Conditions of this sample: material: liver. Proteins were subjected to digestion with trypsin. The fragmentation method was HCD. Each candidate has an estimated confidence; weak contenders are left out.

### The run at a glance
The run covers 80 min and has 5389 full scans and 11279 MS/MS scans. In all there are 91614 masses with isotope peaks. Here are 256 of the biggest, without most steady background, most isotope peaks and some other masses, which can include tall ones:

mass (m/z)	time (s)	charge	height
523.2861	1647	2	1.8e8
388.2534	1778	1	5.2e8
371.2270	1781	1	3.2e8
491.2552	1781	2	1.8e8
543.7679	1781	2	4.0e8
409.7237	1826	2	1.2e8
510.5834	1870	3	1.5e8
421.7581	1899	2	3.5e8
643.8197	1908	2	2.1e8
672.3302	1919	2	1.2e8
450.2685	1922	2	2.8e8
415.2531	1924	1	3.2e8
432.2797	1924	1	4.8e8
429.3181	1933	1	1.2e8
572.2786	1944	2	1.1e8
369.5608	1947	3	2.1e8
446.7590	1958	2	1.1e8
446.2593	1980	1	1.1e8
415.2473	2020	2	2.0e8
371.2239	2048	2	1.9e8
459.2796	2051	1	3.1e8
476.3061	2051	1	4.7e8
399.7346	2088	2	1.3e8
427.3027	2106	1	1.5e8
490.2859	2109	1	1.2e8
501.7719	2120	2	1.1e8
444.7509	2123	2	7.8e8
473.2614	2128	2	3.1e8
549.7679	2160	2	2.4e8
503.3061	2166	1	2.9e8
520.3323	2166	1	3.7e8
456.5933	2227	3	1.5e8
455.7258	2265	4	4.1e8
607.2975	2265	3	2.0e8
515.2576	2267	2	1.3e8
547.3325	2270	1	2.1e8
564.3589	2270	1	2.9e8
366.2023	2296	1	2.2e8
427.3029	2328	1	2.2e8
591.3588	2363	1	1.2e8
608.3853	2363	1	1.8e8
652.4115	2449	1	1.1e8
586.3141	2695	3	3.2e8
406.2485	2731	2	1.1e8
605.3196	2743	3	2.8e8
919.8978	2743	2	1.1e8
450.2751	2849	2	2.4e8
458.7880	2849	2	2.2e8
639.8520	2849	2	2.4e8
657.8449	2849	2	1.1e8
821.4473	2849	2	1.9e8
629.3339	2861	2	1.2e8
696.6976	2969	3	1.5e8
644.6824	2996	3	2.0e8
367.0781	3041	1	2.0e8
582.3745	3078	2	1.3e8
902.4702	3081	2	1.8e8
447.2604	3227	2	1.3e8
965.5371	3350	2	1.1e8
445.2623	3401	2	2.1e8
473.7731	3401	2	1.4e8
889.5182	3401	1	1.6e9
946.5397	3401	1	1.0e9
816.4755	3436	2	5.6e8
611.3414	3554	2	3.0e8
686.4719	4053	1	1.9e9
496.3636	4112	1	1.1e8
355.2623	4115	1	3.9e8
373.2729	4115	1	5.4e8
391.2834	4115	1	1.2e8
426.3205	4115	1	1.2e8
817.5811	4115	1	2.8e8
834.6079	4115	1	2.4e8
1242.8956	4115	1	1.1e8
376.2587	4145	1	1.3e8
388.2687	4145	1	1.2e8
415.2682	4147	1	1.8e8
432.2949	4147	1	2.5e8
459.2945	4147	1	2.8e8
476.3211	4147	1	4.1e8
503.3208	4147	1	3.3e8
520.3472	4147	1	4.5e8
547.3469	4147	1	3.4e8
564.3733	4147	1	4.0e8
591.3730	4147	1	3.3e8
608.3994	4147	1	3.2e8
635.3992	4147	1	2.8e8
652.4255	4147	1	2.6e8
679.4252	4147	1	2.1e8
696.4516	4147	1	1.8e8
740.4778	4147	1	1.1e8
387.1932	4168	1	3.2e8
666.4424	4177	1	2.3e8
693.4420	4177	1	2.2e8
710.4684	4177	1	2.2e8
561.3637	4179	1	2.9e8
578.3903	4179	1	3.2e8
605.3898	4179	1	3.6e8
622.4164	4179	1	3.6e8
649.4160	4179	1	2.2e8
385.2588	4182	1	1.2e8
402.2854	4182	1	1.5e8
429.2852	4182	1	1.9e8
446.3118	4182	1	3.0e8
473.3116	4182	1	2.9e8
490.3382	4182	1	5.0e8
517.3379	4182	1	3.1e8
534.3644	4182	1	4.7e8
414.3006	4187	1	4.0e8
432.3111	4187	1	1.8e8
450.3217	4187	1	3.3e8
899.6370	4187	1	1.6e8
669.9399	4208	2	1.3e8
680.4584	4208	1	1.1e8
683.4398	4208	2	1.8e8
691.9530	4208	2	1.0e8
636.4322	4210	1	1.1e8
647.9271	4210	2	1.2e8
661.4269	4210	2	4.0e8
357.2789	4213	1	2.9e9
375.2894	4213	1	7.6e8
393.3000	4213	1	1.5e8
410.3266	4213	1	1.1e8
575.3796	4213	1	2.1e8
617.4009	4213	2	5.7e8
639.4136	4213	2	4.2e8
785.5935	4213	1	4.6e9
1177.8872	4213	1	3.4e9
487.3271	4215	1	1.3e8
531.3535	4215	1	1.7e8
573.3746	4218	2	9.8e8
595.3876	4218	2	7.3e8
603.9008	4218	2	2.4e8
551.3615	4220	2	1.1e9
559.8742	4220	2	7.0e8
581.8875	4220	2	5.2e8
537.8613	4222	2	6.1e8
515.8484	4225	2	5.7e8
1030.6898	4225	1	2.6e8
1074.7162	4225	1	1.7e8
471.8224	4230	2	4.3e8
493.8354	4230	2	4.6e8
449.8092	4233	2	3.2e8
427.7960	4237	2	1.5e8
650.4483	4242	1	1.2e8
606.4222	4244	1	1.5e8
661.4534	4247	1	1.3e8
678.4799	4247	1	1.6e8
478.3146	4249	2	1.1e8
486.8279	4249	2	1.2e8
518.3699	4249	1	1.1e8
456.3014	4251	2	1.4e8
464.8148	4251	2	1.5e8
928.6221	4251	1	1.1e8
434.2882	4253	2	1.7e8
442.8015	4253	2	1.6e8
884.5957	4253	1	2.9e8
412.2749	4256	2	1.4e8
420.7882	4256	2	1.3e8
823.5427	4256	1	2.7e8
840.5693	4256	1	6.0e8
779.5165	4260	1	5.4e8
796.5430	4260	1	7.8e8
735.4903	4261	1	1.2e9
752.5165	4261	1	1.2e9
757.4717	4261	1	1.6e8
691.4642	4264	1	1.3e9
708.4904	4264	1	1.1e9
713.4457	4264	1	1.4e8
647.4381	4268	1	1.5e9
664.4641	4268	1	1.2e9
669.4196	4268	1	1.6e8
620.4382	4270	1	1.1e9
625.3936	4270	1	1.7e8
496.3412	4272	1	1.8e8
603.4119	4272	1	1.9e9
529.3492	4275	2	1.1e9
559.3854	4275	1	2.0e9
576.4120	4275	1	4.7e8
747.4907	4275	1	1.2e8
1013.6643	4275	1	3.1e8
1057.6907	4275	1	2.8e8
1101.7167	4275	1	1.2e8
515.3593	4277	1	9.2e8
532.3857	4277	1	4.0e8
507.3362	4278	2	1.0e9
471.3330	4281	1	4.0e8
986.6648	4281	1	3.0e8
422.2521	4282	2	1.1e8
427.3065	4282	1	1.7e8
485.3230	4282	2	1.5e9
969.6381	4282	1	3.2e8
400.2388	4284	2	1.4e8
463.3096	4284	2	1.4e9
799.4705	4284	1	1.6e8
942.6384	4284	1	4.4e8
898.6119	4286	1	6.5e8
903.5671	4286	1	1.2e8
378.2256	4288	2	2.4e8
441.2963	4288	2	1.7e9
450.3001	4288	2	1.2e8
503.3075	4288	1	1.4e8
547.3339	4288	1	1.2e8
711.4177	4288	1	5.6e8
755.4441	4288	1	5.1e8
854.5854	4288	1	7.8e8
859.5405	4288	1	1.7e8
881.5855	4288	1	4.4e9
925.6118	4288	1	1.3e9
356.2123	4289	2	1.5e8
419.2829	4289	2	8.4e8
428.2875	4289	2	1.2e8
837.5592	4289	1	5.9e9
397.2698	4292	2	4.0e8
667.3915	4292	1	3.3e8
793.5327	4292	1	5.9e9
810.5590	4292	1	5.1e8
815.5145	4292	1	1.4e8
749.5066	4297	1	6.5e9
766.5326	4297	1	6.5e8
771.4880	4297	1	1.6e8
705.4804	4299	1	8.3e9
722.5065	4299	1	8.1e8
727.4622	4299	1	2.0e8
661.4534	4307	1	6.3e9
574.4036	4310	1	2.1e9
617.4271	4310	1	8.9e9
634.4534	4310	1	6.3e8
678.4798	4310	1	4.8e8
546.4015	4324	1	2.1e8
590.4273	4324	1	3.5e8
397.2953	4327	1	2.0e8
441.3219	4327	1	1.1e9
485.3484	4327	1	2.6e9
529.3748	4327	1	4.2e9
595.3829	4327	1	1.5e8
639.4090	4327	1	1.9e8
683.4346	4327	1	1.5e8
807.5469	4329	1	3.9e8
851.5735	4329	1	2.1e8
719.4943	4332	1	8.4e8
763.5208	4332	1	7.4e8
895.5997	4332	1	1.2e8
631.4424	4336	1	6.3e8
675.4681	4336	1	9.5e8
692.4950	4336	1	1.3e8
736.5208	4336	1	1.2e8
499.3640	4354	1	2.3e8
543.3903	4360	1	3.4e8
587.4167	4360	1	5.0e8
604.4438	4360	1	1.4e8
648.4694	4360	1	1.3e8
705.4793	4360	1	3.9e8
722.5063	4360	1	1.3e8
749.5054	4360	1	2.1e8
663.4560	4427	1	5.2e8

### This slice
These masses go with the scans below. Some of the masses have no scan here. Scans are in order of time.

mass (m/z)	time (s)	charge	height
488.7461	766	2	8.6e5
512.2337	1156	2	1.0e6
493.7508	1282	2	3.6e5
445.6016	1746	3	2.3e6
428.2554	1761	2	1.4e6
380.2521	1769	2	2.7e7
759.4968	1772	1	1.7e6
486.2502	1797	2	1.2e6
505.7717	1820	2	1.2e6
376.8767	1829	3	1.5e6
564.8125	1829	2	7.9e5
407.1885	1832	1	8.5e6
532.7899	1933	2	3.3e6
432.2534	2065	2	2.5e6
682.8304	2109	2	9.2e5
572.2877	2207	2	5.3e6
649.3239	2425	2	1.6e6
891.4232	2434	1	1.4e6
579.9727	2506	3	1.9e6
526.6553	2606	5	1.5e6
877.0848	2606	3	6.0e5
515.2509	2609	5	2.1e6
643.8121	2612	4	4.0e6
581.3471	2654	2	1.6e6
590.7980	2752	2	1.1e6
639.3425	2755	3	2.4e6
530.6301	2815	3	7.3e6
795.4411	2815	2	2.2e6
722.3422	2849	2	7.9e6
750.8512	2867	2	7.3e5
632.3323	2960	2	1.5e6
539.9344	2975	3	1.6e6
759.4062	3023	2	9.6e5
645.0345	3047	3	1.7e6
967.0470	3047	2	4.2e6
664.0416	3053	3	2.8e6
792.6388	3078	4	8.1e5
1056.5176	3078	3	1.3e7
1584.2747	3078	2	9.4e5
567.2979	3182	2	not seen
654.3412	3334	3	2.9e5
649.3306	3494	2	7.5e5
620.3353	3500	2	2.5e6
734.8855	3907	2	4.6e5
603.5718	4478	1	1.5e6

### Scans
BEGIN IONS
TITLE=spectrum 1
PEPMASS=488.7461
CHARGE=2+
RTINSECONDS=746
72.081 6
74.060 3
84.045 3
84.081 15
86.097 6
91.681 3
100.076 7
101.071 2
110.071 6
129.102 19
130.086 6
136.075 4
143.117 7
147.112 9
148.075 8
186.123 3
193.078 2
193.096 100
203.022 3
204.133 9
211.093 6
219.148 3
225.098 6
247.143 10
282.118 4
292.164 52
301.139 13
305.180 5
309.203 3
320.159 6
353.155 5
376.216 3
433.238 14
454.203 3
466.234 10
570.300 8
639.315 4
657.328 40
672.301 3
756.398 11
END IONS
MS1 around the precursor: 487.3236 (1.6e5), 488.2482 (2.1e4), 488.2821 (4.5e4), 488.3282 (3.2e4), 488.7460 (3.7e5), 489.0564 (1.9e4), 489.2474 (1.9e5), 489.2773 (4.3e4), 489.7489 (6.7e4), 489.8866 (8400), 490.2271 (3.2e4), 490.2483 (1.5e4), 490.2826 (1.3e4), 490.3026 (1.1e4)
Ion assignments: y1 +K = 147.11; y2 +G = 204.13; y3 +T = 305.18; y4 +A = 376.22; y5 +G = 433.24; y6 +H = 570.30; y7 +S = 657.33; y8 +V = 756.40; b2 +(+57.02)-YV = 320.16; b5++ +SHG = 301.14; b6 +A = 672.30; y1-H2O = 129.10; y1-NH3 = 130.09; y2-H2O = 186.12; y7-H2O = 639.32; a1 = 193.10; a2 = 292.16; internal-SH = 225.10; internal-SHG = 282.12; internal-SHGA = 353.16; V immonium = 72.08; T immonium = 74.06; K-NH3 immonium = 84.08; H immonium = 110.07; Y immonium = 136.08
Interpretation: (+57.02)-YVSHGATGK
Reliability: fairly high, 85%
Not ruled out: something unlisted (very low, 15%)

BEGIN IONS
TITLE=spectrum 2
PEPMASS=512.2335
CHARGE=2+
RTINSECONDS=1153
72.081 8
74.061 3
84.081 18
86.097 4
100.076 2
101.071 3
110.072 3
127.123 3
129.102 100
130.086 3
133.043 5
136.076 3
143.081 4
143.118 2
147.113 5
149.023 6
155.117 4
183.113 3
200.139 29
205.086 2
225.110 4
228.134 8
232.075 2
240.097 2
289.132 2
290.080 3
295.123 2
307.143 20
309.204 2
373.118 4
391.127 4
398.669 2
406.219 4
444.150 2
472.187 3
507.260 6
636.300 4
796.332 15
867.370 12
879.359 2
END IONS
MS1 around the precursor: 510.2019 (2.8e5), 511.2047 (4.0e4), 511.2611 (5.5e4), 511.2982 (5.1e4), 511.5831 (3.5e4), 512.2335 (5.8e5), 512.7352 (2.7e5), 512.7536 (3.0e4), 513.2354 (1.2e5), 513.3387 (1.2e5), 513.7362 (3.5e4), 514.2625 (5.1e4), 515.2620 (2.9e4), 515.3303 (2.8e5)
Ion assignments: y1 +K = 147.11; y2 +C(+57.02) = 307.14; y4 +TV = 507.26; y5 +E = 636.30; y6 +C(+57.02) = 796.33; y6++ = 398.67; y7 +A = 867.37; b2 +(+57.02)-VA = 228.13; y1-NH3 = 130.09; y2-H2O = 289.13; a1 = 129.10; a2 = 200.14; internal-AC(+57.02) = 232.08; internal-C(+57.02)E = 290.08; internal-C(+57.02)ET-H2O = 373.12; internal-C(+57.02)ET = 391.13; V immonium = 72.08; T immonium = 74.06; K-NH3 immonium = 84.08; C(cam) immonium = 133.04
Interpretation: (+57.02)-VAC(+57.02)ETVC(+57.02)K
Reliability: fairly high, 85%
Not ruled out: something unlisted (very low, 15%)

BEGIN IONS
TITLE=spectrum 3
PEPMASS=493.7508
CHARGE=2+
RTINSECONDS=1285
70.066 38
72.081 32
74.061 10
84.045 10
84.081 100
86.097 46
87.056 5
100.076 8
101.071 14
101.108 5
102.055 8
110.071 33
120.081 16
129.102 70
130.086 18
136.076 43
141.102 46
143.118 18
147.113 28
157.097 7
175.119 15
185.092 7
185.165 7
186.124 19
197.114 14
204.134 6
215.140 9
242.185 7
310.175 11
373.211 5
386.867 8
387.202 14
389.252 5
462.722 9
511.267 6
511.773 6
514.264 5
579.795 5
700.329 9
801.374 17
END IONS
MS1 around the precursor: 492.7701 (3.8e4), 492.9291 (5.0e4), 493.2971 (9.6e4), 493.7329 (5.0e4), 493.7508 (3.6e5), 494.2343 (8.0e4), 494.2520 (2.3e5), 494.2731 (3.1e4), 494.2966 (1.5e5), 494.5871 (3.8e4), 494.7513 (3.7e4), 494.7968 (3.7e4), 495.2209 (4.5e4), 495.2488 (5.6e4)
Ion assignments: y1 +K = 147.11; y2 +Y = 310.18; y4 +GF = 514.26; y6 +GE = 700.33; y7 +T = 801.37; b1 +(+57.02)-K = 186.12; y1-H2O = 129.10; y1-NH3 = 130.09; T immonium = 74.06; E-H2O immonium = 84.05; K-NH3 immonium = 84.08; K immonium = 101.11; E immonium = 102.06; F immonium = 120.08; Y immonium = 136.08
Interpretation: (+57.02)-KTGEGFYK
Reliability: fairly high, 85%
Not ruled out: something unlisted (very low, 15%)

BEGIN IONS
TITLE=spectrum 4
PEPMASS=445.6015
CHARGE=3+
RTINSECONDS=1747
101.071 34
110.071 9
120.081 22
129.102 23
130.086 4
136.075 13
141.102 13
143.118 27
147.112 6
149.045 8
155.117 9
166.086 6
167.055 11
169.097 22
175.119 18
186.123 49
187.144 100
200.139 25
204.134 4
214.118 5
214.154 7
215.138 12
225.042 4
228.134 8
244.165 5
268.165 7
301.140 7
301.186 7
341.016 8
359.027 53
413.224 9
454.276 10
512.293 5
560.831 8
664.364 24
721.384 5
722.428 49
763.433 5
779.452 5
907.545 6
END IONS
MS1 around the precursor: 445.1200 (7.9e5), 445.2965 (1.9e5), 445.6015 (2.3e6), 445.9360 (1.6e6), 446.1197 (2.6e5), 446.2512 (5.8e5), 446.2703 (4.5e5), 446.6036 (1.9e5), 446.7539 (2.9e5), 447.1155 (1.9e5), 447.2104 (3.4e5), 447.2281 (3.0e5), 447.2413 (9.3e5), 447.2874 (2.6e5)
Ion assignments: y1 +R = 175.12; y3 +TH = 413.22; y4 +V = 512.29; y6 +PL = 722.43; y7 +K(+57.02) = 907.55; y7++ = 454.28; y9++ +NV = 560.83; b2 +TL = 215.14; a2 = 187.14; a3 = 301.19; H immonium = 110.07
Interpretation: TLNVK(+57.02)PLVTHR
Reliability: medium, 75%
Not ruled out: something unlisted (very low, 25%)

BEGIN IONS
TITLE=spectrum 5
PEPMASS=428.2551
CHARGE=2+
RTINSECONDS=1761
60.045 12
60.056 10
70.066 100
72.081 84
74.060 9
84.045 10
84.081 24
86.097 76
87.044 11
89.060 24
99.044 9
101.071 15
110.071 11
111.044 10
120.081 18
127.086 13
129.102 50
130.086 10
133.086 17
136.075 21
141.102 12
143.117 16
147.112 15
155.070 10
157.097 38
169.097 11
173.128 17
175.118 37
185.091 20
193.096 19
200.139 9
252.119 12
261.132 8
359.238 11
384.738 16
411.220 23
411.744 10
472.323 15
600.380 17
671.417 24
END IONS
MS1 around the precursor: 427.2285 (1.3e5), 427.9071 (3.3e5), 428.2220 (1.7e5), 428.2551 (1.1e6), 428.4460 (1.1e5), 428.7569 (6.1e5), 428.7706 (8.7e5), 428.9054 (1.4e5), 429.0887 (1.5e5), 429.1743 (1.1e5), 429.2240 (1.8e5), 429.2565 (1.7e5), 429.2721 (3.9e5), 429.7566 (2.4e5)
Ion assignments: y1 +R = 175.12; y3 +AL = 359.24; y4 +I = 472.32; y5 +Q = 600.38; y6 +A = 671.42; y7++ +P = 384.74; b2 +SP = 185.09; a1 = 60.05; a2 = 157.10; internal-PA-CO = 141.10; internal-PA = 169.10; P immonium = 70.07; Q-NH3 immonium = 84.05; L/I immonium = 86.10; Q immonium = 101.07
Interpretation: SPAQIALR
Reliability: high, 99%

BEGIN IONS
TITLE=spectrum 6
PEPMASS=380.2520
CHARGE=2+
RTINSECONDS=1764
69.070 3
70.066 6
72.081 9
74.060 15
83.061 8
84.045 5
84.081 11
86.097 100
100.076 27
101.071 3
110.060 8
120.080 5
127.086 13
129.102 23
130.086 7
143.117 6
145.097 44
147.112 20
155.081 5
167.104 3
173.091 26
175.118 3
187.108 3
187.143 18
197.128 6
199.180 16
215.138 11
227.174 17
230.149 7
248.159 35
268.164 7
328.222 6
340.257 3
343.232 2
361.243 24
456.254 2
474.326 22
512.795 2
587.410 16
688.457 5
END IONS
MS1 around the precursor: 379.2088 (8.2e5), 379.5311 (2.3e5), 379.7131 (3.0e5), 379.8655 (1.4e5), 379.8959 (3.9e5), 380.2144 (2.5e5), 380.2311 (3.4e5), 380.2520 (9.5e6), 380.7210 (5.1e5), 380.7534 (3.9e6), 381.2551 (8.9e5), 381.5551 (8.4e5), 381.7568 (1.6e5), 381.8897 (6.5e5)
Ion assignments: y1 +K = 147.11; y2 +T = 248.16; y3 +L = 361.24; y4 +I = 474.33; y5 +I = 587.41; y6 +T = 688.46; b2 +AT = 173.09; y1-H2O = 129.10; y1-NH3 = 130.09; y2-H2O = 230.15; y3-H2O = 343.23; b2-H2O = 155.08; b3-H2O = 268.16; a2 = 145.10; internal-TI-CO = 187.14; internal-TI-H2O = 197.13; internal-II-CO = 199.18; internal-TI = 215.14; internal-II = 227.17; internal-TII = 328.22; internal-IIL = 340.26; T immonium = 74.06; K-NH3 immonium = 84.08; L/I immonium = 86.10
Interpretation: ATIILTK
Reliability: high, 99%

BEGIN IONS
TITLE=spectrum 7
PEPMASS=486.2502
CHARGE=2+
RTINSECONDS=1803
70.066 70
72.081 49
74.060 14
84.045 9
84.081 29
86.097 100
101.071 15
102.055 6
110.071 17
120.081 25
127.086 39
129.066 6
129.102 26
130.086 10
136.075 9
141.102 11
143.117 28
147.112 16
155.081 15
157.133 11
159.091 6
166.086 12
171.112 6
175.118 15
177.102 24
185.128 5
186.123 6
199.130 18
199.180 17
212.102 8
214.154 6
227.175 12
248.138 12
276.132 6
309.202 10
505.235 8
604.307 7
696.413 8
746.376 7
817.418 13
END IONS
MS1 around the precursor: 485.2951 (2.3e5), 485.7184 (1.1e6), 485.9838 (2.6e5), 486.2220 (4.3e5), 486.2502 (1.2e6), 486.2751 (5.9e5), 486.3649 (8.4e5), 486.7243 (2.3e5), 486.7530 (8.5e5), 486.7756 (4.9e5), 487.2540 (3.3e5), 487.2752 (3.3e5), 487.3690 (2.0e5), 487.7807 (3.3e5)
Ion assignments: y1 +K = 147.11; y5 = 604.31; y8 +GGV = 817.42; b2 +GP = 155.08; b3 +G = 212.10; y1-H2O = 129.10; y1-NH3 = 130.09; a2 = 127.09; P immonium = 70.07; V immonium = 72.08; E-H2O immonium = 84.05; K-NH3 immonium = 84.08; E immonium = 102.06; W immonium = 159.09
Interpretation: GPGGVWAAEK
Reliability: fairly high, 90%

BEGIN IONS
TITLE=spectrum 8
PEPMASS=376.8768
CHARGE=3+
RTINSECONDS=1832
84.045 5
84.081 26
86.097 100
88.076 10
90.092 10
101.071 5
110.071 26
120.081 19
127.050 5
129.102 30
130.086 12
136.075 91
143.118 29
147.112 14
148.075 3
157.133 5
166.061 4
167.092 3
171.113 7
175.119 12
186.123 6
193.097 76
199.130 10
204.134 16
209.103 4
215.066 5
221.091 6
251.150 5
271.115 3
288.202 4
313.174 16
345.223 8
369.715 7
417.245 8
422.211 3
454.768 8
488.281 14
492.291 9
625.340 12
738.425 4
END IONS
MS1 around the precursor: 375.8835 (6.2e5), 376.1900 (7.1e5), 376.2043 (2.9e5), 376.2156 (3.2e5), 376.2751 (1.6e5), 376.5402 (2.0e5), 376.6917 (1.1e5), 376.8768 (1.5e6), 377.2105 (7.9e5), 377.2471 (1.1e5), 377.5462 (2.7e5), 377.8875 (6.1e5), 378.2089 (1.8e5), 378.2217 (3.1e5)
Ion assignments: y1 +K = 147.11; y2 +G = 204.13; y5 +GGV = 417.25; y6 +A = 488.28; y7 +H = 625.34; y7++ = 313.17; y8 +I = 738.43; y8++ = 369.72; y10++ +GI = 454.77; b2 +GY = 221.09; y1-H2O = 129.10; y1-NH3 = 130.09; y2-H2O = 186.12; a2 = 193.10; internal-GI-CO = 143.12; internal-GI = 171.11; internal-HA = 209.10; internal-IH = 251.15; K-NH3 immonium = 84.08; L/I immonium = 86.10; H immonium = 110.07; Y immonium = 136.08
Interpretation: GYGIIHAGGVGK
Reliability: high, 99%

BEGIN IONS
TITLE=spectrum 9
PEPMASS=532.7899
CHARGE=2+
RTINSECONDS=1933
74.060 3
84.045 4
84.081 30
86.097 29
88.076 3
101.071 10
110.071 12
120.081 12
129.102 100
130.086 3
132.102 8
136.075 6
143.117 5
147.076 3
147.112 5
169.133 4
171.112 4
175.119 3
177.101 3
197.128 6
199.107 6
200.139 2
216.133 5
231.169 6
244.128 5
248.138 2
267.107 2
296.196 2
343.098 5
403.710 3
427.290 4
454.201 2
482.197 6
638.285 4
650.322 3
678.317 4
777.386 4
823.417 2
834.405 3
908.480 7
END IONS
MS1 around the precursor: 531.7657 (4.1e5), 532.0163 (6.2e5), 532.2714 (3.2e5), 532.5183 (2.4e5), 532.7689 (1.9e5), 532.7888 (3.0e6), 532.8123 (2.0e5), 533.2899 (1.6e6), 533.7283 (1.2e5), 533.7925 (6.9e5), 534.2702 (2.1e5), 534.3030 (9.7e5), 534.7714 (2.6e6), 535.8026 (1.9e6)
Ion assignments: y1 +R = 175.12; b2 +KS = 216.13; b6 = 777.39; b2-NH3 = 199.11; K-NH3 immonium = 84.08; L/I immonium = 86.10; F immonium = 120.08
Interpretation: KSFLE(+57.02)DIR
Reliability: very low, 20%
Not ruled out: KSFLED(+57.02)IR (very low, 15%); something unlisted (medium, 65%)

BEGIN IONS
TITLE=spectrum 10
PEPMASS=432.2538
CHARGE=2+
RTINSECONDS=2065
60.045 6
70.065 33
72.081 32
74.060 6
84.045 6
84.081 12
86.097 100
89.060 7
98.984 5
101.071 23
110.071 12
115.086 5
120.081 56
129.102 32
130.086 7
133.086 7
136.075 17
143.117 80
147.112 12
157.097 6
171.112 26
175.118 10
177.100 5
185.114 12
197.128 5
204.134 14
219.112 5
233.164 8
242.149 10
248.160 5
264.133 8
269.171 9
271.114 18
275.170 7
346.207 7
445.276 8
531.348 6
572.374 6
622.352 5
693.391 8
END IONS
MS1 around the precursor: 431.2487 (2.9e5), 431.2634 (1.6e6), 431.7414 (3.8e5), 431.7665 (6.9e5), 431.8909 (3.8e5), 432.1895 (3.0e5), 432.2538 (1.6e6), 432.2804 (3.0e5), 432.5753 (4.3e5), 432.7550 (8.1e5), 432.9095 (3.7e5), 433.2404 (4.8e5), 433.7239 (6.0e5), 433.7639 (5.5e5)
Ion assignments: y1 +K = 147.11; y2 +T = 248.16; y6 = 622.35; y7 +A = 693.39; b2 +GL = 171.11; b3 +A = 242.15; y1-H2O = 129.10; y1-NH3 = 130.09; a2 = 143.12; internal-GV = 157.10; V immonium = 72.08; T immonium = 74.06; K-NH3 immonium = 84.08; L/I immonium = 86.10; F immonium = 120.08
Interpretation: GLAAGVFTK
Reliability: low, 50%
Not ruled out: something unlisted (low, 50%)

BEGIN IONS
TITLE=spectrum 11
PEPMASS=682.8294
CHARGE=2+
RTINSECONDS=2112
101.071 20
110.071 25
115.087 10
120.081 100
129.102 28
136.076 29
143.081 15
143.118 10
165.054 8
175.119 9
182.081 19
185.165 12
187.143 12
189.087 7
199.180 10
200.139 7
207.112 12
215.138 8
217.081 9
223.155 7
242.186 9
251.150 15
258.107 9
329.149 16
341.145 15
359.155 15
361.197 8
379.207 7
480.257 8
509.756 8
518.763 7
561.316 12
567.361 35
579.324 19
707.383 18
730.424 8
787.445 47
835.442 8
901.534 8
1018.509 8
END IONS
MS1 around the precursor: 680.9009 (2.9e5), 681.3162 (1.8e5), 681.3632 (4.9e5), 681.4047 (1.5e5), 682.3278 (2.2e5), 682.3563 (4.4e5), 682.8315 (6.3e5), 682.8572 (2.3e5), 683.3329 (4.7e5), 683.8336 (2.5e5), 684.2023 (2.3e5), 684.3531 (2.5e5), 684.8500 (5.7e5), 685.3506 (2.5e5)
Ion assignments: y1 +Y = 182.08; y2 +F = 329.15; b2 +HL = 251.15; b3 +Q = 379.21; b4 +T = 480.26; b5 +V = 579.32; b6 +Q = 707.38; b7 +Q = 835.44; b9++ +NS = 518.76; b3-H2O = 361.20; b5-H2O = 561.32; b9-H2O = 1018.51; b9-H2O++ = 509.76; a2 = 223.16; Q immonium = 101.07; H immonium = 110.07; F immonium = 120.08; Y immonium = 136.08
Interpretation: HLQTVQQNSFY
Reliability: fairly high, 90%

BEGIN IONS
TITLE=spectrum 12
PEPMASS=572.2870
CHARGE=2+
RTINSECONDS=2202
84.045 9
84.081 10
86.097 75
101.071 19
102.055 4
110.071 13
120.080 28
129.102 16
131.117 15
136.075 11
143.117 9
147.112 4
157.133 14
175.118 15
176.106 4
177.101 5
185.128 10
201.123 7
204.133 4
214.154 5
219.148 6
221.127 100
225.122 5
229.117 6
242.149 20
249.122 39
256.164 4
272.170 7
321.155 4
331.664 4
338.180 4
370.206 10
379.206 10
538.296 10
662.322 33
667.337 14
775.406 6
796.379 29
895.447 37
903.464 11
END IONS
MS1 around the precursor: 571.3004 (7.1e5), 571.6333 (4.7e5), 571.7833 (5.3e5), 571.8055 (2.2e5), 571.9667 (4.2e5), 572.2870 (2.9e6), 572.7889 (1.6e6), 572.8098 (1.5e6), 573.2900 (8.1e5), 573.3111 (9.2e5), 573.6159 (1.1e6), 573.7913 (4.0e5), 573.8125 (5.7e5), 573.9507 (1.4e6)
Ion assignments: y1 +R = 175.12; y2 +Y = 338.18; y4 +SI = 538.30; y5 +E = 667.34; y6 +E = 796.38; y7 +V = 895.45; b2 +TF = 249.12; y2-NH3 = 321.16; a2 = 221.13; internal-SI = 201.12; internal-VE = 229.12; E-H2O immonium = 84.05; L/I immonium = 86.10; E immonium = 102.06; F immonium = 120.08; Y immonium = 136.08
Interpretation: TFVEESIYR
Reliability: high, 99%

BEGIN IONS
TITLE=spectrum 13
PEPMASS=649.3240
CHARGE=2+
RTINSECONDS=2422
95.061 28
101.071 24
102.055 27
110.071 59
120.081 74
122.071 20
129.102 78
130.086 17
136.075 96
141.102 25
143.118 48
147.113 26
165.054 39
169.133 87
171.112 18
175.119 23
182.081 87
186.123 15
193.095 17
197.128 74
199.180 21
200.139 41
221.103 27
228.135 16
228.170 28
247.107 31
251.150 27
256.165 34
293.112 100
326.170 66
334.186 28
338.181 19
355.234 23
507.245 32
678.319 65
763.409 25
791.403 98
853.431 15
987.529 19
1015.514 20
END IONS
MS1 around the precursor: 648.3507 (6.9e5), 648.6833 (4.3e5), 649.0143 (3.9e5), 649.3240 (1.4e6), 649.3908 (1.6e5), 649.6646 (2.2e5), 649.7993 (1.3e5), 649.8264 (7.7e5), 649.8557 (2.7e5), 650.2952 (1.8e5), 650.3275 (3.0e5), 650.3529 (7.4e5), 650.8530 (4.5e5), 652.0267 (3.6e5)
Ion assignments: y1 +Y = 182.08; y4 +PVE = 507.25; b2 +HI = 251.15; b3 +S = 338.18; b6 +PDQ = 678.32; b7 +L = 791.40; b9 +PV = 987.53; y2-H2O = 293.11; a7 = 763.41; internal-PVE = 326.17; Q immonium = 101.07; E immonium = 102.06; H immonium = 110.07; Y immonium = 136.08
Interpretation: HISPDQLPVEY
Reliability: high, 99%

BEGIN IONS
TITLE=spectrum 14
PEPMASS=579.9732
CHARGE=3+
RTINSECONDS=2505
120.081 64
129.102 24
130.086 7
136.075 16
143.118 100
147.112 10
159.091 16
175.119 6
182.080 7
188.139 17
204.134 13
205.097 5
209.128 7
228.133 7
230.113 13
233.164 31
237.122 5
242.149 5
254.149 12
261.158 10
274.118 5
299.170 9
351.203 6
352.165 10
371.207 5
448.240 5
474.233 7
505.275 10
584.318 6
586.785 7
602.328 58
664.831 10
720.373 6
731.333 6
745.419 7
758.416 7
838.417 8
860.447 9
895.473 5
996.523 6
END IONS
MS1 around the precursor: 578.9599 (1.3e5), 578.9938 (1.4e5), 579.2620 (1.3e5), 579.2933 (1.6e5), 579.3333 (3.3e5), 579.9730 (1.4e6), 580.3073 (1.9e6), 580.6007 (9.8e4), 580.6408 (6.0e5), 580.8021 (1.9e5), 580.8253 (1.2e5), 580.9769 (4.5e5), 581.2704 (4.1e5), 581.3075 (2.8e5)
Ion assignments: y1 +K = 147.11; y2 +G = 204.13; y3 +F = 351.20; y5 +PG = 505.28; y6 +P = 602.33; y8 +GV = 758.42; y9 +H = 895.47; y9++ = 448.24; y10 +T = 996.52; y14++ = 720.37; b2 +(+57.02)-LQ = 299.17; y1-H2O = 129.10; y1-NH3 = 130.09; a1 = 143.12; internal-GF = 205.10; internal-GVP = 254.15; internal-SW = 274.12; internal-SWVT = 474.23; F immonium = 120.08; W immonium = 159.09
Interpretation: (+57.02)-LQASWVTHGVPPGFGK
Reliability: medium, 70%
Not ruled out: something unlisted (very low, 30%)

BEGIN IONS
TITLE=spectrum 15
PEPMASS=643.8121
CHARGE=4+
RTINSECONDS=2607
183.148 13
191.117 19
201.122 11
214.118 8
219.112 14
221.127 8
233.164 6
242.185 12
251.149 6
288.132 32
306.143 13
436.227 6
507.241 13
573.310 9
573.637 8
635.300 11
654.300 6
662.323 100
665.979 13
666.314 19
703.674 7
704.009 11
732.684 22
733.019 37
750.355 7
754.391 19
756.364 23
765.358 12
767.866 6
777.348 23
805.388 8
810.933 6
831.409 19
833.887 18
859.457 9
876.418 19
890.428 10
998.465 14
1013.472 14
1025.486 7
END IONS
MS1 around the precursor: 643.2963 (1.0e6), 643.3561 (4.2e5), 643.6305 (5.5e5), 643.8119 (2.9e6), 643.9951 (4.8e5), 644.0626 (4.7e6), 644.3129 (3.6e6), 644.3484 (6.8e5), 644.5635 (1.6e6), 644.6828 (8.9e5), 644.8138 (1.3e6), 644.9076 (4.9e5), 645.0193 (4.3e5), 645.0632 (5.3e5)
Ion assignments: y3 +NFR = 436.23; y5 +PE = 662.32; y6 +D = 777.35; y7 +V = 876.42; y8 +H = 1013.47; y8++ = 507.24; y12++ = 765.36; y13++ +H = 833.89; y14++ +L = 890.43; y16++ +SE = 998.47; y16+++ = 665.98; y17+++ +L = 703.67; y18+++ +S = 732.68; y19+++ +A = 756.36; y20+++ +F = 805.39; b3 +GTF = 306.14; b3-H2O = 288.13; internal-FA-CO = 191.12; internal-SL = 201.12; internal-FA = 219.11; internal-KL = 242.19; internal-LH = 251.15; y16+++ M+1 = 666.31; y17+++ M+1 = 704.01; y18+++ M+1 = 733.02
Interpretation: GTFASLSELHC(+57.02)DKLHVDPENFR
Reliability: high, 99%

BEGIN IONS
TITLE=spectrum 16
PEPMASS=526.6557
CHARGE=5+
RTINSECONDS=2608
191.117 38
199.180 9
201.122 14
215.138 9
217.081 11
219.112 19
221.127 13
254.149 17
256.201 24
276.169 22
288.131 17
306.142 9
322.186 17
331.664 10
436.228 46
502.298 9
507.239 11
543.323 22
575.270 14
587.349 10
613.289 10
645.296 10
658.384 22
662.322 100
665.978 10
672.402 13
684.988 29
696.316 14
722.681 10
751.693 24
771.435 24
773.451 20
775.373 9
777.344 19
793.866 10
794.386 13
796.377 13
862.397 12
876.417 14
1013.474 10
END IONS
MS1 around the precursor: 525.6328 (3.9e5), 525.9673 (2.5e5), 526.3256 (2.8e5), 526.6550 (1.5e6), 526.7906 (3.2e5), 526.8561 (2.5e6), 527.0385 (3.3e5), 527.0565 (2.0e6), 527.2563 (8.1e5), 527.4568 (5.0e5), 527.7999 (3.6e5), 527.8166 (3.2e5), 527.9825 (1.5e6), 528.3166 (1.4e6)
Ion assignments: y2 +FR = 322.19; y3 +N = 436.23; y5 +PE = 662.32; y5++ = 331.66; y6 +D = 777.34; y7 +V = 876.42; y8 +H = 1013.47; y8++ = 507.24; y12++ = 793.87; y13++ +H = 862.40; y13+++ = 575.27; y16+++ +SEL = 684.99; y17+++ +L = 722.68; y18+++ +S = 751.69; y19+++ +A = 775.37; b3 +GTF = 306.14; y5-NH3 = 645.30; b3-H2O = 288.13; internal-FA-CO = 191.12; internal-SL = 201.12; internal-SE = 217.08; internal-FA = 219.11
Interpretation: GTFASLSELHC(+57.02)D(+57.02)KLHVDPENFR
Reliability: very low, 30%
Not ruled out: GTFASLSELHC(+57.02)DK(+57.02)LHVDPENFR (very low, 30%); GTFASLSELH(+57.02)C(+57.02)DKLHVDPENFR (very low, 15%); something unlisted (very low, 25%)

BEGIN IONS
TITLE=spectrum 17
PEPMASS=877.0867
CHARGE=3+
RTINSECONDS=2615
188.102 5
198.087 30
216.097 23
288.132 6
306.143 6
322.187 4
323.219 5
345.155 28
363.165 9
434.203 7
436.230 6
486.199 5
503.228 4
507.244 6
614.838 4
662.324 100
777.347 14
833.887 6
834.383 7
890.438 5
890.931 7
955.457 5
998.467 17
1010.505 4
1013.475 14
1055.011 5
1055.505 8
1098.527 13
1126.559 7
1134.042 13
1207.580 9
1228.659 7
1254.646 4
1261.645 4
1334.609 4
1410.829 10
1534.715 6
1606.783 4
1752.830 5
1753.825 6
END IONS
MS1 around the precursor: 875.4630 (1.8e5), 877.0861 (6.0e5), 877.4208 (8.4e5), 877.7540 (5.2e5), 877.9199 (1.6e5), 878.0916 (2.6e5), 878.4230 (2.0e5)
Against scan 15, this peptide measures about 57.02 Da heavier. Shared peaks include scan 15's y3, y5, y6, y8, y8++, y13++, y14++ and y16++. Shifted by that mass: scan 15's b3 to 363.17.
Ion assignments: y2 +FR = 322.19; y3 +N = 436.23; y5 +PE = 662.32; y6 +D = 777.35; y8 +HV = 1013.48; y8++ = 507.24; y9 +L = 1126.56; y10 +K = 1254.65; y13++ +HC(+57.02)D = 833.89; y14++ +L = 890.44; y16++ +SE = 998.47; y17++ +L = 1055.01; y18++ +S = 1098.53; y19++ +A = 1134.04; y20++ +F = 1207.58; b2 +(+57.02)-GT = 216.10; b3 +F = 363.17; b4 +A = 434.20; b15 = 1753.83; b2-H2O = 198.09; b3-H2O = 345.16; b5-H2O = 503.23; a2 = 188.10; internal-FAS-H2O = 288.13; internal-FAS = 306.14; y13++ M+1 = 834.38; y17++ M+1 = 1055.51
Interpretation: (+57.02)-GTFASLSELHC(+57.02)DKLHVDPENFR
Reliability: medium, 70%
Not ruled out: something unlisted (very low, 30%)

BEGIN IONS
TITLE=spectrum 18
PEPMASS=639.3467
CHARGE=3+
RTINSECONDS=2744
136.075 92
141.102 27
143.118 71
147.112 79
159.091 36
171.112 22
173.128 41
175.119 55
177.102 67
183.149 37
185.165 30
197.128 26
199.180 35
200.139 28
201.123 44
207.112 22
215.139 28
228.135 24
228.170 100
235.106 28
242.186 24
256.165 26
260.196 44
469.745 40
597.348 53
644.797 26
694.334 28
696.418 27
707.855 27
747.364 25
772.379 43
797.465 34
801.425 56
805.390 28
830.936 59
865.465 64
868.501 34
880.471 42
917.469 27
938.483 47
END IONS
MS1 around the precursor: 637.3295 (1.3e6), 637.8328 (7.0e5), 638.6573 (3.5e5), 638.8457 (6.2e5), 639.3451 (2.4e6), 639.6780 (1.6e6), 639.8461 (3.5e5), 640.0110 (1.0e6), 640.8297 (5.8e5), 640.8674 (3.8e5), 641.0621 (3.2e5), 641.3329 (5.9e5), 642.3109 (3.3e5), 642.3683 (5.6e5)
Ion assignments: y1 +K = 147.11; y2 +L = 260.20; y7 = 865.47; y13++ = 830.94; y14++ +V = 880.47; b2 +(+57.02)-VV = 256.17; b6 = 801.43; b7 +H = 938.48; b7++ = 469.75; b11++ = 707.86; b12++ +E = 772.38; y2-H2O = 242.19; a2 = 228.17; internal-IS-CO = 173.13; internal-IS = 201.12; internal-SF-CO = 207.11; internal-SF = 235.11; Y immonium = 136.08
Interpretation: (+57.02)-VVYRPEHISFEELLK
Reliability: fairly high, 85%
Not ruled out: something unlisted (very low, 15%)

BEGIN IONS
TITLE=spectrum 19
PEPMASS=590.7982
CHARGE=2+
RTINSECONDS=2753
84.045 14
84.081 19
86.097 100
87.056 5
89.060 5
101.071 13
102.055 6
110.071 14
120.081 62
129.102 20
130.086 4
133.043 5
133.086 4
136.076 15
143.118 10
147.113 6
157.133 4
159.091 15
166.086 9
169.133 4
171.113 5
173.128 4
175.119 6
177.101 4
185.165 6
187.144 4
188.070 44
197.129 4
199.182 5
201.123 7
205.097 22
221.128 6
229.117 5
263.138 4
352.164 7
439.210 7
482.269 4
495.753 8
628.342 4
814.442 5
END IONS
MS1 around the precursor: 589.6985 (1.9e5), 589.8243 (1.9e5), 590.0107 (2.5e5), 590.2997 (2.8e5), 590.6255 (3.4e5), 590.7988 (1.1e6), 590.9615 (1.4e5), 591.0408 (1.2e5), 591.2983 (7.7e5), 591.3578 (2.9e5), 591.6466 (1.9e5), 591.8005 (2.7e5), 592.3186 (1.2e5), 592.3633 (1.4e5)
Ion assignments: nothing assigned
Interpretation: not identified

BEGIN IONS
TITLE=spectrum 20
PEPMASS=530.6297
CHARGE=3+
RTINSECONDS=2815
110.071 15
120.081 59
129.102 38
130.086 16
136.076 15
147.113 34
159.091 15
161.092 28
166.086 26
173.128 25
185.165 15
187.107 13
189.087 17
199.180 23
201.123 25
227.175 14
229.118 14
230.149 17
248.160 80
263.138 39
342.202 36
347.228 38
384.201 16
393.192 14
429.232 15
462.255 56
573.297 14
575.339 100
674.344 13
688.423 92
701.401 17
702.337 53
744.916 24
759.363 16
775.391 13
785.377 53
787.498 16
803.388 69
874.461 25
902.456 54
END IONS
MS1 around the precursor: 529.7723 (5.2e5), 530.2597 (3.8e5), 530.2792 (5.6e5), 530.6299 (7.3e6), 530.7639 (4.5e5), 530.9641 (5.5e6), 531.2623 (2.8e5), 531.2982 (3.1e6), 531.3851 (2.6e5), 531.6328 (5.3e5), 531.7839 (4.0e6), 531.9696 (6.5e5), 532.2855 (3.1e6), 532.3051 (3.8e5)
Ion assignments: y1 +K = 147.11; y2 +T = 248.16; y3 +V = 347.23; y4 +D = 462.26; y5 +L = 575.34; y6 +I = 688.42; y7 +V = 787.50; y12++ = 701.40; y13++ +S = 744.92; b2 +TS = 189.09; b5 +DRL = 573.30; b6 +E = 702.34; b7 +T = 803.39; b8 +V = 902.46; y1-H2O = 129.10; y1-NH3 = 130.09; y2-H2O = 230.15; b7-H2O = 785.38; b7-H2O++ = 393.19; a2 = 161.09; a6 = 674.34; a7 = 775.39; a8 = 874.46; internal-TV-CO = 173.13; internal-IL-CO = 199.18; internal-TV = 201.12; internal-IL = 227.18; internal-LD = 229.12; internal-ILD = 342.20; internal-LDVT = 429.23
Interpretation: TSDRLETVILDVTK
Reliability: high, 99%

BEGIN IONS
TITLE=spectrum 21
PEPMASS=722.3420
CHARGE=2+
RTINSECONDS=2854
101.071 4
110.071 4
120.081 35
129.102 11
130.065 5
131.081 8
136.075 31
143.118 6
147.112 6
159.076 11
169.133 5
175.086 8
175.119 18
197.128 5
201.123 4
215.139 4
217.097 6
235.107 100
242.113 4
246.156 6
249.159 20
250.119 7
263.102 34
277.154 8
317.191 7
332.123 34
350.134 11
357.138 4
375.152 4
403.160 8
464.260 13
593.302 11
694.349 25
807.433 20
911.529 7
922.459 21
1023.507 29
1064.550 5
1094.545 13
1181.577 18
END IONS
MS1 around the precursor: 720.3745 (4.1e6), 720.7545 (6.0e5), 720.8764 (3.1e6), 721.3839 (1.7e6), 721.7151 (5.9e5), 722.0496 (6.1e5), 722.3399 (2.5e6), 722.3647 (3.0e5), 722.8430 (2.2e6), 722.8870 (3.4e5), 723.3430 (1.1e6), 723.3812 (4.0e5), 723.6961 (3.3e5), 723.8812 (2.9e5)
Ion assignments: y1 +R = 175.12; y2 +A = 246.16; y3 +A = 317.19; y4 +F = 464.26; y5 +E = 593.30; y6 +T = 694.35; y7 +L = 807.43; y8 +D = 922.46; y9 +T = 1023.51; y10 +A = 1094.55; y11 +S = 1181.58; b2 +DF = 263.10; b3 +S = 350.13; b3-H2O = 332.12; b4-H2O = 403.16; a2 = 235.11; internal-SA-CO = 131.08; internal-SA = 159.08; internal-LT-H2O = 197.13; internal-LT = 215.14; internal-SATD = 375.15; F immonium = 120.08
Interpretation: DFSATDLTEFAAR
Reliability: high, 99%

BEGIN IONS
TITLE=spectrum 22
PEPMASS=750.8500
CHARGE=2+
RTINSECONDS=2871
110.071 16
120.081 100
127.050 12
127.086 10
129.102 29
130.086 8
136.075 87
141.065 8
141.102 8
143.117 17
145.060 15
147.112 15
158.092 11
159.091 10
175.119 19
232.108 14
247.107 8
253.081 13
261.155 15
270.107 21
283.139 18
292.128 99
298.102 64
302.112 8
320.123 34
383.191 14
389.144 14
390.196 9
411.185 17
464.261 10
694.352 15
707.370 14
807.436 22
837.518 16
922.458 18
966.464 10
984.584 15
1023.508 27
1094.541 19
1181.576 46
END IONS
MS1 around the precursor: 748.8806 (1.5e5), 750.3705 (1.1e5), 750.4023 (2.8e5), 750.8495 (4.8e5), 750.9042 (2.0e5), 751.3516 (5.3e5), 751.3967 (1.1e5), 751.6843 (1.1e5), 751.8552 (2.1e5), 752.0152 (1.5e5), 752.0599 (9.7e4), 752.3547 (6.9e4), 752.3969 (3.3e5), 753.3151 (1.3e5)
Against scan 21, this peptide measures about 57.02 Da heavier. The peaks in common include scan 21's y1, y4, y6, y7, y8, y9, y10 and y11. Moved by the same mass: that scan's b2 to 320.12.
Ion assignments: y1 +R = 175.12; y4 +FAA = 464.26; y6 +TE = 694.35; y7 +L = 807.44; y8 +D = 922.46; y9 +T = 1023.51; y10 +A = 1094.54; y11 +S = 1181.58; b2 +(+57.02)-DF = 320.12; y1-NH3 = 158.09; b2-H2O = 302.11; b3-H2O = 389.14; a1 = 145.06; a2 = 292.13; F immonium = 120.08
Interpretation: (+57.02)-DFSATDLTEFAAR
Reliability: low, 50%
Not ruled out: D(+57.02)FSATDLTEFAAR (very low, 10%); something unlisted (low, 40%)

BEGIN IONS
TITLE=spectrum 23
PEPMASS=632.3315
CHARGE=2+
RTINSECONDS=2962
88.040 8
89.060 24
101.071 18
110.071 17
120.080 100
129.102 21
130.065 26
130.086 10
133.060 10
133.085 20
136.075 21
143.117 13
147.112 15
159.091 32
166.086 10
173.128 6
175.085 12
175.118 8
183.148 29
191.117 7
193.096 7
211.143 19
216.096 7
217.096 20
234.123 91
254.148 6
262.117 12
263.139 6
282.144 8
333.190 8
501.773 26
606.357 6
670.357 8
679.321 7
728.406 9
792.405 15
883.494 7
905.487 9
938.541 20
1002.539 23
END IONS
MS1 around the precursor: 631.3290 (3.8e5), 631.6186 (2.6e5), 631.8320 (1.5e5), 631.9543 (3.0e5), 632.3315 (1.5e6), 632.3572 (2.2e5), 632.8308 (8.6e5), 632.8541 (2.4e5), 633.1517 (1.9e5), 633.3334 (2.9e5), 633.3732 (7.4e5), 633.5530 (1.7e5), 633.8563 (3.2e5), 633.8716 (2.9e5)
Ion assignments: y1 +K = 147.11; y2 +W = 333.19; y5 +M(+15.99)QA = 679.32; y6 +L = 792.41; y7 +L = 905.49; y8 +P = 1002.54; y8++ = 501.77; b2 +NF = 262.12; y1-H2O = 129.10; y1-NH3 = 130.09; y6-CH4SO = 728.41; y8-CH4SO = 938.54; a2 = 234.12; internal-PL-CO = 183.15; internal-PL = 211.14; internal-PLLM(+15.99)QA = 670.36; Q immonium = 101.07; F immonium = 120.08; W immonium = 159.09
Interpretation: NFPLLM(+15.99)QAWK
Reliability: high, 99%

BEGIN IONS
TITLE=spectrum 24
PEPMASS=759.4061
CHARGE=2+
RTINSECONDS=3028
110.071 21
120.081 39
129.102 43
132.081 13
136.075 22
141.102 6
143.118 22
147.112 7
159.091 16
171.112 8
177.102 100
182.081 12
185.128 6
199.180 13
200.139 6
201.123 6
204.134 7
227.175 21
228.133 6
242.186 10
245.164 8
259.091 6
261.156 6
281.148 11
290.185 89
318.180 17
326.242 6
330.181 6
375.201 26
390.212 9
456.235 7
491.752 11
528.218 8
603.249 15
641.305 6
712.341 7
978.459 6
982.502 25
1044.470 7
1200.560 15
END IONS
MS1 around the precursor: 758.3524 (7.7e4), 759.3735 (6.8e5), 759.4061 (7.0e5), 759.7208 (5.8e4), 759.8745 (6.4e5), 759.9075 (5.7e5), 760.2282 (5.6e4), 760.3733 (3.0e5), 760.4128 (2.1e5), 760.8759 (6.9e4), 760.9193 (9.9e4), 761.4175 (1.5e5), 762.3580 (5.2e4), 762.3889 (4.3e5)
Ion assignments: y1 +Y = 182.08; y2 +V = 281.15; b2 +IL = 227.18; b3 +V = 326.24; b10 = 982.50; a2 = 199.18; Y immonium = 136.08
Interpretation: ILVEPAC(+57.02)GAALAAVY
Reliability: fairly high, 90%

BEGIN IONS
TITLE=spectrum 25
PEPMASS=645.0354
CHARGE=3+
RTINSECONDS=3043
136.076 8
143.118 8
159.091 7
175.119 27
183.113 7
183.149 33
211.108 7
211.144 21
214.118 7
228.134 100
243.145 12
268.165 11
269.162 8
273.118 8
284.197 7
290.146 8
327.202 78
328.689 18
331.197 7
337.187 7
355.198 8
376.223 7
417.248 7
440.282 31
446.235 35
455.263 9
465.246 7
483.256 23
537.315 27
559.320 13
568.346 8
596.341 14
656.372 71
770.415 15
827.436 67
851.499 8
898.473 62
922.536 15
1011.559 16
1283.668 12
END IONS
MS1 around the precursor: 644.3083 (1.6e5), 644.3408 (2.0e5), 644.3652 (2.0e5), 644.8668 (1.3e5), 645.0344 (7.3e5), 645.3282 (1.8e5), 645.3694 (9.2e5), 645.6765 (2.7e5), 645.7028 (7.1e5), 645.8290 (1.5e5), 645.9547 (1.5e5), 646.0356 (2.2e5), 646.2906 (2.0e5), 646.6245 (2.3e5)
Ion assignments: y1 +R = 175.12; y2 +D = 290.15; y4 +GV = 446.24; y5 +L = 559.32; y6 +P = 656.37; y6++ = 328.69; y7 +N = 770.42; y8 +G = 827.44; y9 +A = 898.47; y10 +I = 1011.56; y14 = 1283.67; b2 +IN = 228.13; b3 +V = 327.20; b4 +L = 440.28; b9 = 851.50; b10 +A = 922.54; y2-NH3 = 273.12; b2-NH3 = 211.11; internal-LP-CO = 183.15; internal-LP = 211.14; internal-NV = 214.12; internal-PLG = 268.17; internal-PLGS = 355.20; internal-PLGSGA = 483.26
Interpretation: INVLPLGSGAIAGNPLGVDR
Reliability: high, 99%

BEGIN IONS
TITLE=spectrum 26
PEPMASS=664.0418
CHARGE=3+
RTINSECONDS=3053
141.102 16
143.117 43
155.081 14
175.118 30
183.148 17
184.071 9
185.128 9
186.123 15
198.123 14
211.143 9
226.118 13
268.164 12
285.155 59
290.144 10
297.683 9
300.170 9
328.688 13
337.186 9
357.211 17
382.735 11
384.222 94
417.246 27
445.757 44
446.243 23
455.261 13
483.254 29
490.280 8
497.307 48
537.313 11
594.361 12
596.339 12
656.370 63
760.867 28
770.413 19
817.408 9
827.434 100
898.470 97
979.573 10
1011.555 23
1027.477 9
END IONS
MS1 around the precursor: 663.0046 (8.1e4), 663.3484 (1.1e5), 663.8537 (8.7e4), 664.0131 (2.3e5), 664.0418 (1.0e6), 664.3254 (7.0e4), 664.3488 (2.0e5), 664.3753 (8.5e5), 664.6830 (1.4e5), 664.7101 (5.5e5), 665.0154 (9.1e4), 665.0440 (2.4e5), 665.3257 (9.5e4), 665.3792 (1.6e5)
Compared with scan 25, the neutral mass is about 57.02 Da heavier. The peaks in common include scan 25's y1, y2, y6, y6++, y7, y8, y9 and y10. Shifted by that mass: scan 25's b2 to 285.16, b3 to 384.22, b4 to 497.31.
Ion assignments: y1 +R = 175.12; y2 +D = 290.14; y6 = 656.37; y6++ = 328.69; y7 +N = 770.41; y8 +G = 827.43; y9 +A = 898.47; y10 +I = 1011.56; b2 +(+57.02)-IN = 285.16; b3 +V = 384.22; b4 +L = 497.31; b5 +P = 594.36; a1 = 143.12; internal-LP-CO = 183.15; internal-AI = 185.13; internal-LP = 211.14; internal-PLG = 268.16; internal-PLGSGA = 483.25
Interpretation: (+57.02)-INVLPLGSGAIAGNPLGVDR
Reliability: medium, 75%
Not ruled out: something unlisted (very low, 25%)

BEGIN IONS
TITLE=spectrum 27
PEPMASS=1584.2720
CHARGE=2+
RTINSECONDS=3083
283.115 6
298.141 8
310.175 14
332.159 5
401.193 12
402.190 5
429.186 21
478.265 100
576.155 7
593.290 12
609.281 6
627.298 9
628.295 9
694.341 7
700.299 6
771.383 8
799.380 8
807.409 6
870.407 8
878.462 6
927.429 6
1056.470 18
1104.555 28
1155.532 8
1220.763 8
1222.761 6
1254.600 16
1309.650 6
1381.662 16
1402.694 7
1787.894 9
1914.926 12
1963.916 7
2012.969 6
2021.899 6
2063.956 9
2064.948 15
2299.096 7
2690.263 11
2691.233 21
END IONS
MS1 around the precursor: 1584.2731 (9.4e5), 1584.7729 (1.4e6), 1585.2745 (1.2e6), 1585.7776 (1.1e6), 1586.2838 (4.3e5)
Ion assignments: y2 +YK = 310.18; y4 +PA = 478.27; y5 +D = 593.29; y6 +T = 694.34; y7 +L = 807.41; y8 +A = 878.46; y10 +PE = 1104.56; y13 +GGY = 1381.66; y19 = 2012.97; b4 = 429.19; b7 +PSS = 700.30; b8 +V = 799.38; b9 +A = 870.41; b10 +G = 927.43; b11 +E = 1056.47; b12 +V = 1155.53; b13 +V = 1254.60; b21 = 2063.96; b27 = 2690.26; a4 = 401.19; internal-PEA = 298.14; internal-PAY = 332.16; internal-PEALTD = 627.30; b21 M+1 = 2064.95
Interpretation: SFGHPSSVAGEVVFNTGLGGYPEALTDPAYK
Reliability: high, 99%

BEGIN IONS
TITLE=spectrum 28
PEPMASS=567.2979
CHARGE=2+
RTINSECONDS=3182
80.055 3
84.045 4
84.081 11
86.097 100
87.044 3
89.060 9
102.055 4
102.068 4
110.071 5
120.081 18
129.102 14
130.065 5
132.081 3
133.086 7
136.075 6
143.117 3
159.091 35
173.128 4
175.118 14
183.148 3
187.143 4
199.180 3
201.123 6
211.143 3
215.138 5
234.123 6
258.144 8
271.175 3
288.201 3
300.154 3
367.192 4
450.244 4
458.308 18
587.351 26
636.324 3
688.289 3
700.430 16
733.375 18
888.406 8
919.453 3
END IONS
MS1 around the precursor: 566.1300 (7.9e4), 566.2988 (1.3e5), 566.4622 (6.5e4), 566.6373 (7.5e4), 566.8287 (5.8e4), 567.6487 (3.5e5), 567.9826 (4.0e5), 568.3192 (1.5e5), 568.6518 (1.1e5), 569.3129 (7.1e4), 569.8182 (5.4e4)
Ion assignments: y1 +R = 175.12; y3 +FQ = 450.24; y4 +W = 636.32; y5 +P = 733.38; y5++ = 367.19; y6 +W = 919.45; b2 +LT = 215.14; a2 = 187.14; Q-NH3 immonium = 84.05; L/I immonium = 86.10; F immonium = 120.08; W immonium = 159.09
Interpretation: LTWPWFQR
Reliability: high, 98%

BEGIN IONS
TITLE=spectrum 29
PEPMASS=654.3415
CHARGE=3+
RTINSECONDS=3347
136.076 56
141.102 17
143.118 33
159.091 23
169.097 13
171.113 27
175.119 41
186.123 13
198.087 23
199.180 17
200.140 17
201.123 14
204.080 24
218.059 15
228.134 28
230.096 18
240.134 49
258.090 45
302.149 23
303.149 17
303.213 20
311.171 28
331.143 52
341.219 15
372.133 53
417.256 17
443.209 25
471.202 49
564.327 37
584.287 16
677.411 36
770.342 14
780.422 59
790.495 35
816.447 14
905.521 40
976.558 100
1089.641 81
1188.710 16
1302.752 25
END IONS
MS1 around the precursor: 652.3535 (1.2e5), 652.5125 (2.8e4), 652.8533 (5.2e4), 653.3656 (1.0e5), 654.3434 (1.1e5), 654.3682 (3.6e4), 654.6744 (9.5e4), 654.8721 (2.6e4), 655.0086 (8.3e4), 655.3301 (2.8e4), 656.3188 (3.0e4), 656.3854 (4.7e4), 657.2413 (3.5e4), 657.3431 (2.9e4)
Ion assignments: y1 +R = 175.12; y2 +K = 303.21; y3 +N = 417.26; y4 +F = 564.33; y5 +L = 677.41; y6 +I = 790.50; y7 +D = 905.52; y8 +A = 976.56; y9 +I = 1089.64; y10 +V = 1188.71; y11 +N = 1302.75; y13++ +PC(+57.02) = 780.42; b2 +IG = 171.11; b3 +C(+57.02) = 331.14; a2 = 143.12; a3 = 303.15; internal-AP-CO = 141.10; internal-AP = 169.10; internal-GC(+57.02) = 218.06; internal-PC(+57.02)-CO = 230.10; internal-PC(+57.02) = 258.09; internal-PC(+57.02)N = 372.13; internal-PC(+57.02)NV = 471.20; internal-PC(+57.02)NVI = 584.29
Interpretation: IGC(+57.02)APC(+57.02)NVIADILFNKR
Reliability: high, 99%

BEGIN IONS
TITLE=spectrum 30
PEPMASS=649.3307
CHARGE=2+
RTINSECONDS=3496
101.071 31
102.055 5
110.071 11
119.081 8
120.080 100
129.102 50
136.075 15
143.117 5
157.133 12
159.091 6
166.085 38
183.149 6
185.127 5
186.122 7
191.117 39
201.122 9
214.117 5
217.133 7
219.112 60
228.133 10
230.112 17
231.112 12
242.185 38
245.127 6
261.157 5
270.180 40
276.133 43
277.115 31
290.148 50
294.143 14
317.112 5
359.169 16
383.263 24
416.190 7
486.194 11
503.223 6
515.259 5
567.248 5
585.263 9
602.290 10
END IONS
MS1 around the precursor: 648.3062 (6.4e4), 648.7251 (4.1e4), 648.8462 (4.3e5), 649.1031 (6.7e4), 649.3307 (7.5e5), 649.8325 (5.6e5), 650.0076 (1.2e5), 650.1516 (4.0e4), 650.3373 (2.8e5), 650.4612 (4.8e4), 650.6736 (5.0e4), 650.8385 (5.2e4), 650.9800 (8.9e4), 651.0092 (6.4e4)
Ion assignments: y1 +F = 166.09; y2 +Q = 294.14; b2 +AF = 219.11; b3 +A = 290.15; y2-H2O = 276.13; y2-NH3 = 277.12; a2 = 191.12; internal-AI-CO = 157.13; internal-AI = 185.13; internal-NV-CO = 186.12; internal-IS = 201.12; internal-NV = 214.12; internal-PF-CO = 217.13; internal-VQ = 228.13; internal-PF = 245.13; internal-PFN = 359.17; internal-GPFN = 416.19; Q immonium = 101.07; F immonium = 120.08
Interpretation: AFAISGPFNVQF
Reliability: low, 45%
Not ruled out: something unlisted (low, 55%)

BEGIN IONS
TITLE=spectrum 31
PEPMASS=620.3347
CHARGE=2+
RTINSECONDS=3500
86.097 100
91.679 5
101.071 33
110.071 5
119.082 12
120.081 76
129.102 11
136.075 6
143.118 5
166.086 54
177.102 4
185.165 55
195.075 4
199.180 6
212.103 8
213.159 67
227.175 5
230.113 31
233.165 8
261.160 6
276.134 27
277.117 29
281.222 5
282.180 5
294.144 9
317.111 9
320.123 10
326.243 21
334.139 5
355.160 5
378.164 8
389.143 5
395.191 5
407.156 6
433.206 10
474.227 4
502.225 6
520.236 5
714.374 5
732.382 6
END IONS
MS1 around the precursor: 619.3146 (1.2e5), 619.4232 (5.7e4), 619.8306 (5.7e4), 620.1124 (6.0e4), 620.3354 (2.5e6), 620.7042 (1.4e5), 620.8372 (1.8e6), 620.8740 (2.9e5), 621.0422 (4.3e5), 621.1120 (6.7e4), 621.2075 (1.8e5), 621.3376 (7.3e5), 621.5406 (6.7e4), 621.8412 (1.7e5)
Ion assignments: y1 +F = 166.09; y2 +Q = 294.14; y3 +T = 395.19; b2 +VL = 213.16; b3 +L = 326.24; y2-H2O = 276.13; y2-NH3 = 277.12; y3-NH3 = 378.16; b7-H2O = 714.37; a2 = 185.17; internal-LL-CO = 199.18; internal-TQ-H2O = 212.10; internal-LL = 227.18; internal-TQ = 230.11; internal-LF-CO = 233.17; internal-LF = 261.16; internal-FGD = 320.12; internal-FGDS = 407.16; internal-LFGD = 433.21; L/I immonium = 86.10; Q immonium = 101.07; F immonium = 120.08
Interpretation: VLLFGDSITQF
Reliability: high, 99%

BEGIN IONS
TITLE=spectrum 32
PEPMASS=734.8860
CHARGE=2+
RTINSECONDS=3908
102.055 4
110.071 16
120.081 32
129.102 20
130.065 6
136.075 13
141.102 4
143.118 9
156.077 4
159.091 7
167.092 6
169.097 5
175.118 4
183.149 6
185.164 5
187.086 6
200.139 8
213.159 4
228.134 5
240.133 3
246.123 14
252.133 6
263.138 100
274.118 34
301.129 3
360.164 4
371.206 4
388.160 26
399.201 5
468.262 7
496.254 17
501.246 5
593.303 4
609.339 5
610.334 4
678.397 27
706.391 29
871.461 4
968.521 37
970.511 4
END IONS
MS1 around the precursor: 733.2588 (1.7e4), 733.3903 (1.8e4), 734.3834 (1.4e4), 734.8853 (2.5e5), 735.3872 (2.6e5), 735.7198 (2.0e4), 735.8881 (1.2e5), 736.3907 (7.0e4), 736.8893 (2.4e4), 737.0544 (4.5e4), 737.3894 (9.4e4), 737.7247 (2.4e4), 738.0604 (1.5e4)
Ion assignments: y2 +PF = 263.14; y8 = 871.46; y9 +P = 968.52; b2 +SW = 274.12; b3 +N = 388.16; b4 +L = 501.25; a2 = 246.12; a3 = 360.16; internal-NL-CO = 200.14; internal-NL = 228.13; internal-PPG = 252.13; internal-WN = 301.13; internal-PGPF = 399.20; internal-PPGPF = 496.25; internal-PPGPFP = 593.30; internal-PGPFPI = 609.34; F immonium = 120.08; W immonium = 159.09
Interpretation: SWNLPPGPFPIPF
Reliability: medium, 75%
Not ruled out: something unlisted (very low, 25%)

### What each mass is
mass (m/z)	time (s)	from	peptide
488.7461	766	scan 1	(+57.02)-YVSHGATGK
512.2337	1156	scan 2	(+57.02)-VAC(+57.02)ETVC(+57.02)K
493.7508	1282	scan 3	(+57.02)-KTGEGFYK
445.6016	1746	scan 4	TLNVK(+57.02)PLVTHR (uncertain)
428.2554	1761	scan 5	SPAQIALR
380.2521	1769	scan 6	ATIILTK
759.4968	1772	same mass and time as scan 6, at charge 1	ATIILTK
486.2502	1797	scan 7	GPGGVWAAEK
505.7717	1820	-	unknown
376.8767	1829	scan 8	GYGIIHAGGVGK
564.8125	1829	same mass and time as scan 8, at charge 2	GYGIIHAGGVGK
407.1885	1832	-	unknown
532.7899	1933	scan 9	KSFLE(+57.02)DIR (only a guess)
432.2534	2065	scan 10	GLAAGVFTK (uncertain)
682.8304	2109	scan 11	HLQTVQQNSFY
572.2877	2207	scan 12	TFVEESIYR
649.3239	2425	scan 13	HISPDQLPVEY
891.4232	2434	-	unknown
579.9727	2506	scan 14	(+57.02)-LQASWVTHGVPPGFGK (uncertain)
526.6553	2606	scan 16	GTFASLSELHC(+57.02)D(+57.02)KLHVDPENFR (only a guess)
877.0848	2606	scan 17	(+57.02)-GTFASLSELHC(+57.02)DKLHVDPENFR (uncertain)
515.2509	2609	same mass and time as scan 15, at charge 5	GTFASLSELHC(+57.02)DKLHVDPENFR
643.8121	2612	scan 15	GTFASLSELHC(+57.02)DKLHVDPENFR
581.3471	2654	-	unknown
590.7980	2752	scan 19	unknown
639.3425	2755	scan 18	(+57.02)-VVYRPEHISFEELLK
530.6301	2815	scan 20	TSDRLETVILDVTK
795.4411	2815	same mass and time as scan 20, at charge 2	TSDRLETVILDVTK
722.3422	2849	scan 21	DFSATDLTEFAAR
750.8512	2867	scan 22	(+57.02)-DFSATDLTEFAAR (uncertain)
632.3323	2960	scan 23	NFPLLM(+15.99)QAWK
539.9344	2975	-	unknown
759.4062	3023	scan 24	ILVEPAC(+57.02)GAALAAVY
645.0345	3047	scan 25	INVLPLGSGAIAGNPLGVDR
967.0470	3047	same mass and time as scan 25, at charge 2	INVLPLGSGAIAGNPLGVDR
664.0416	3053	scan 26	(+57.02)-INVLPLGSGAIAGNPLGVDR (uncertain)
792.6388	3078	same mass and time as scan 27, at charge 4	SFGHPSSVAGEVVFNTGLGGYPEALTDPAYK
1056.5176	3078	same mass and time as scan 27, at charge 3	SFGHPSSVAGEVVFNTGLGGYPEALTDPAYK
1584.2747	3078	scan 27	SFGHPSSVAGEVVFNTGLGGYPEALTDPAYK
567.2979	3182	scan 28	LTWPWFQR
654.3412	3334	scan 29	IGC(+57.02)APC(+57.02)NVIADILFNKR
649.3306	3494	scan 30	AFAISGPFNVQF (only a guess)
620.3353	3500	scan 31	VLLFGDSITQF
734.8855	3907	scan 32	SWNLPPGPFPIPF (uncertain)
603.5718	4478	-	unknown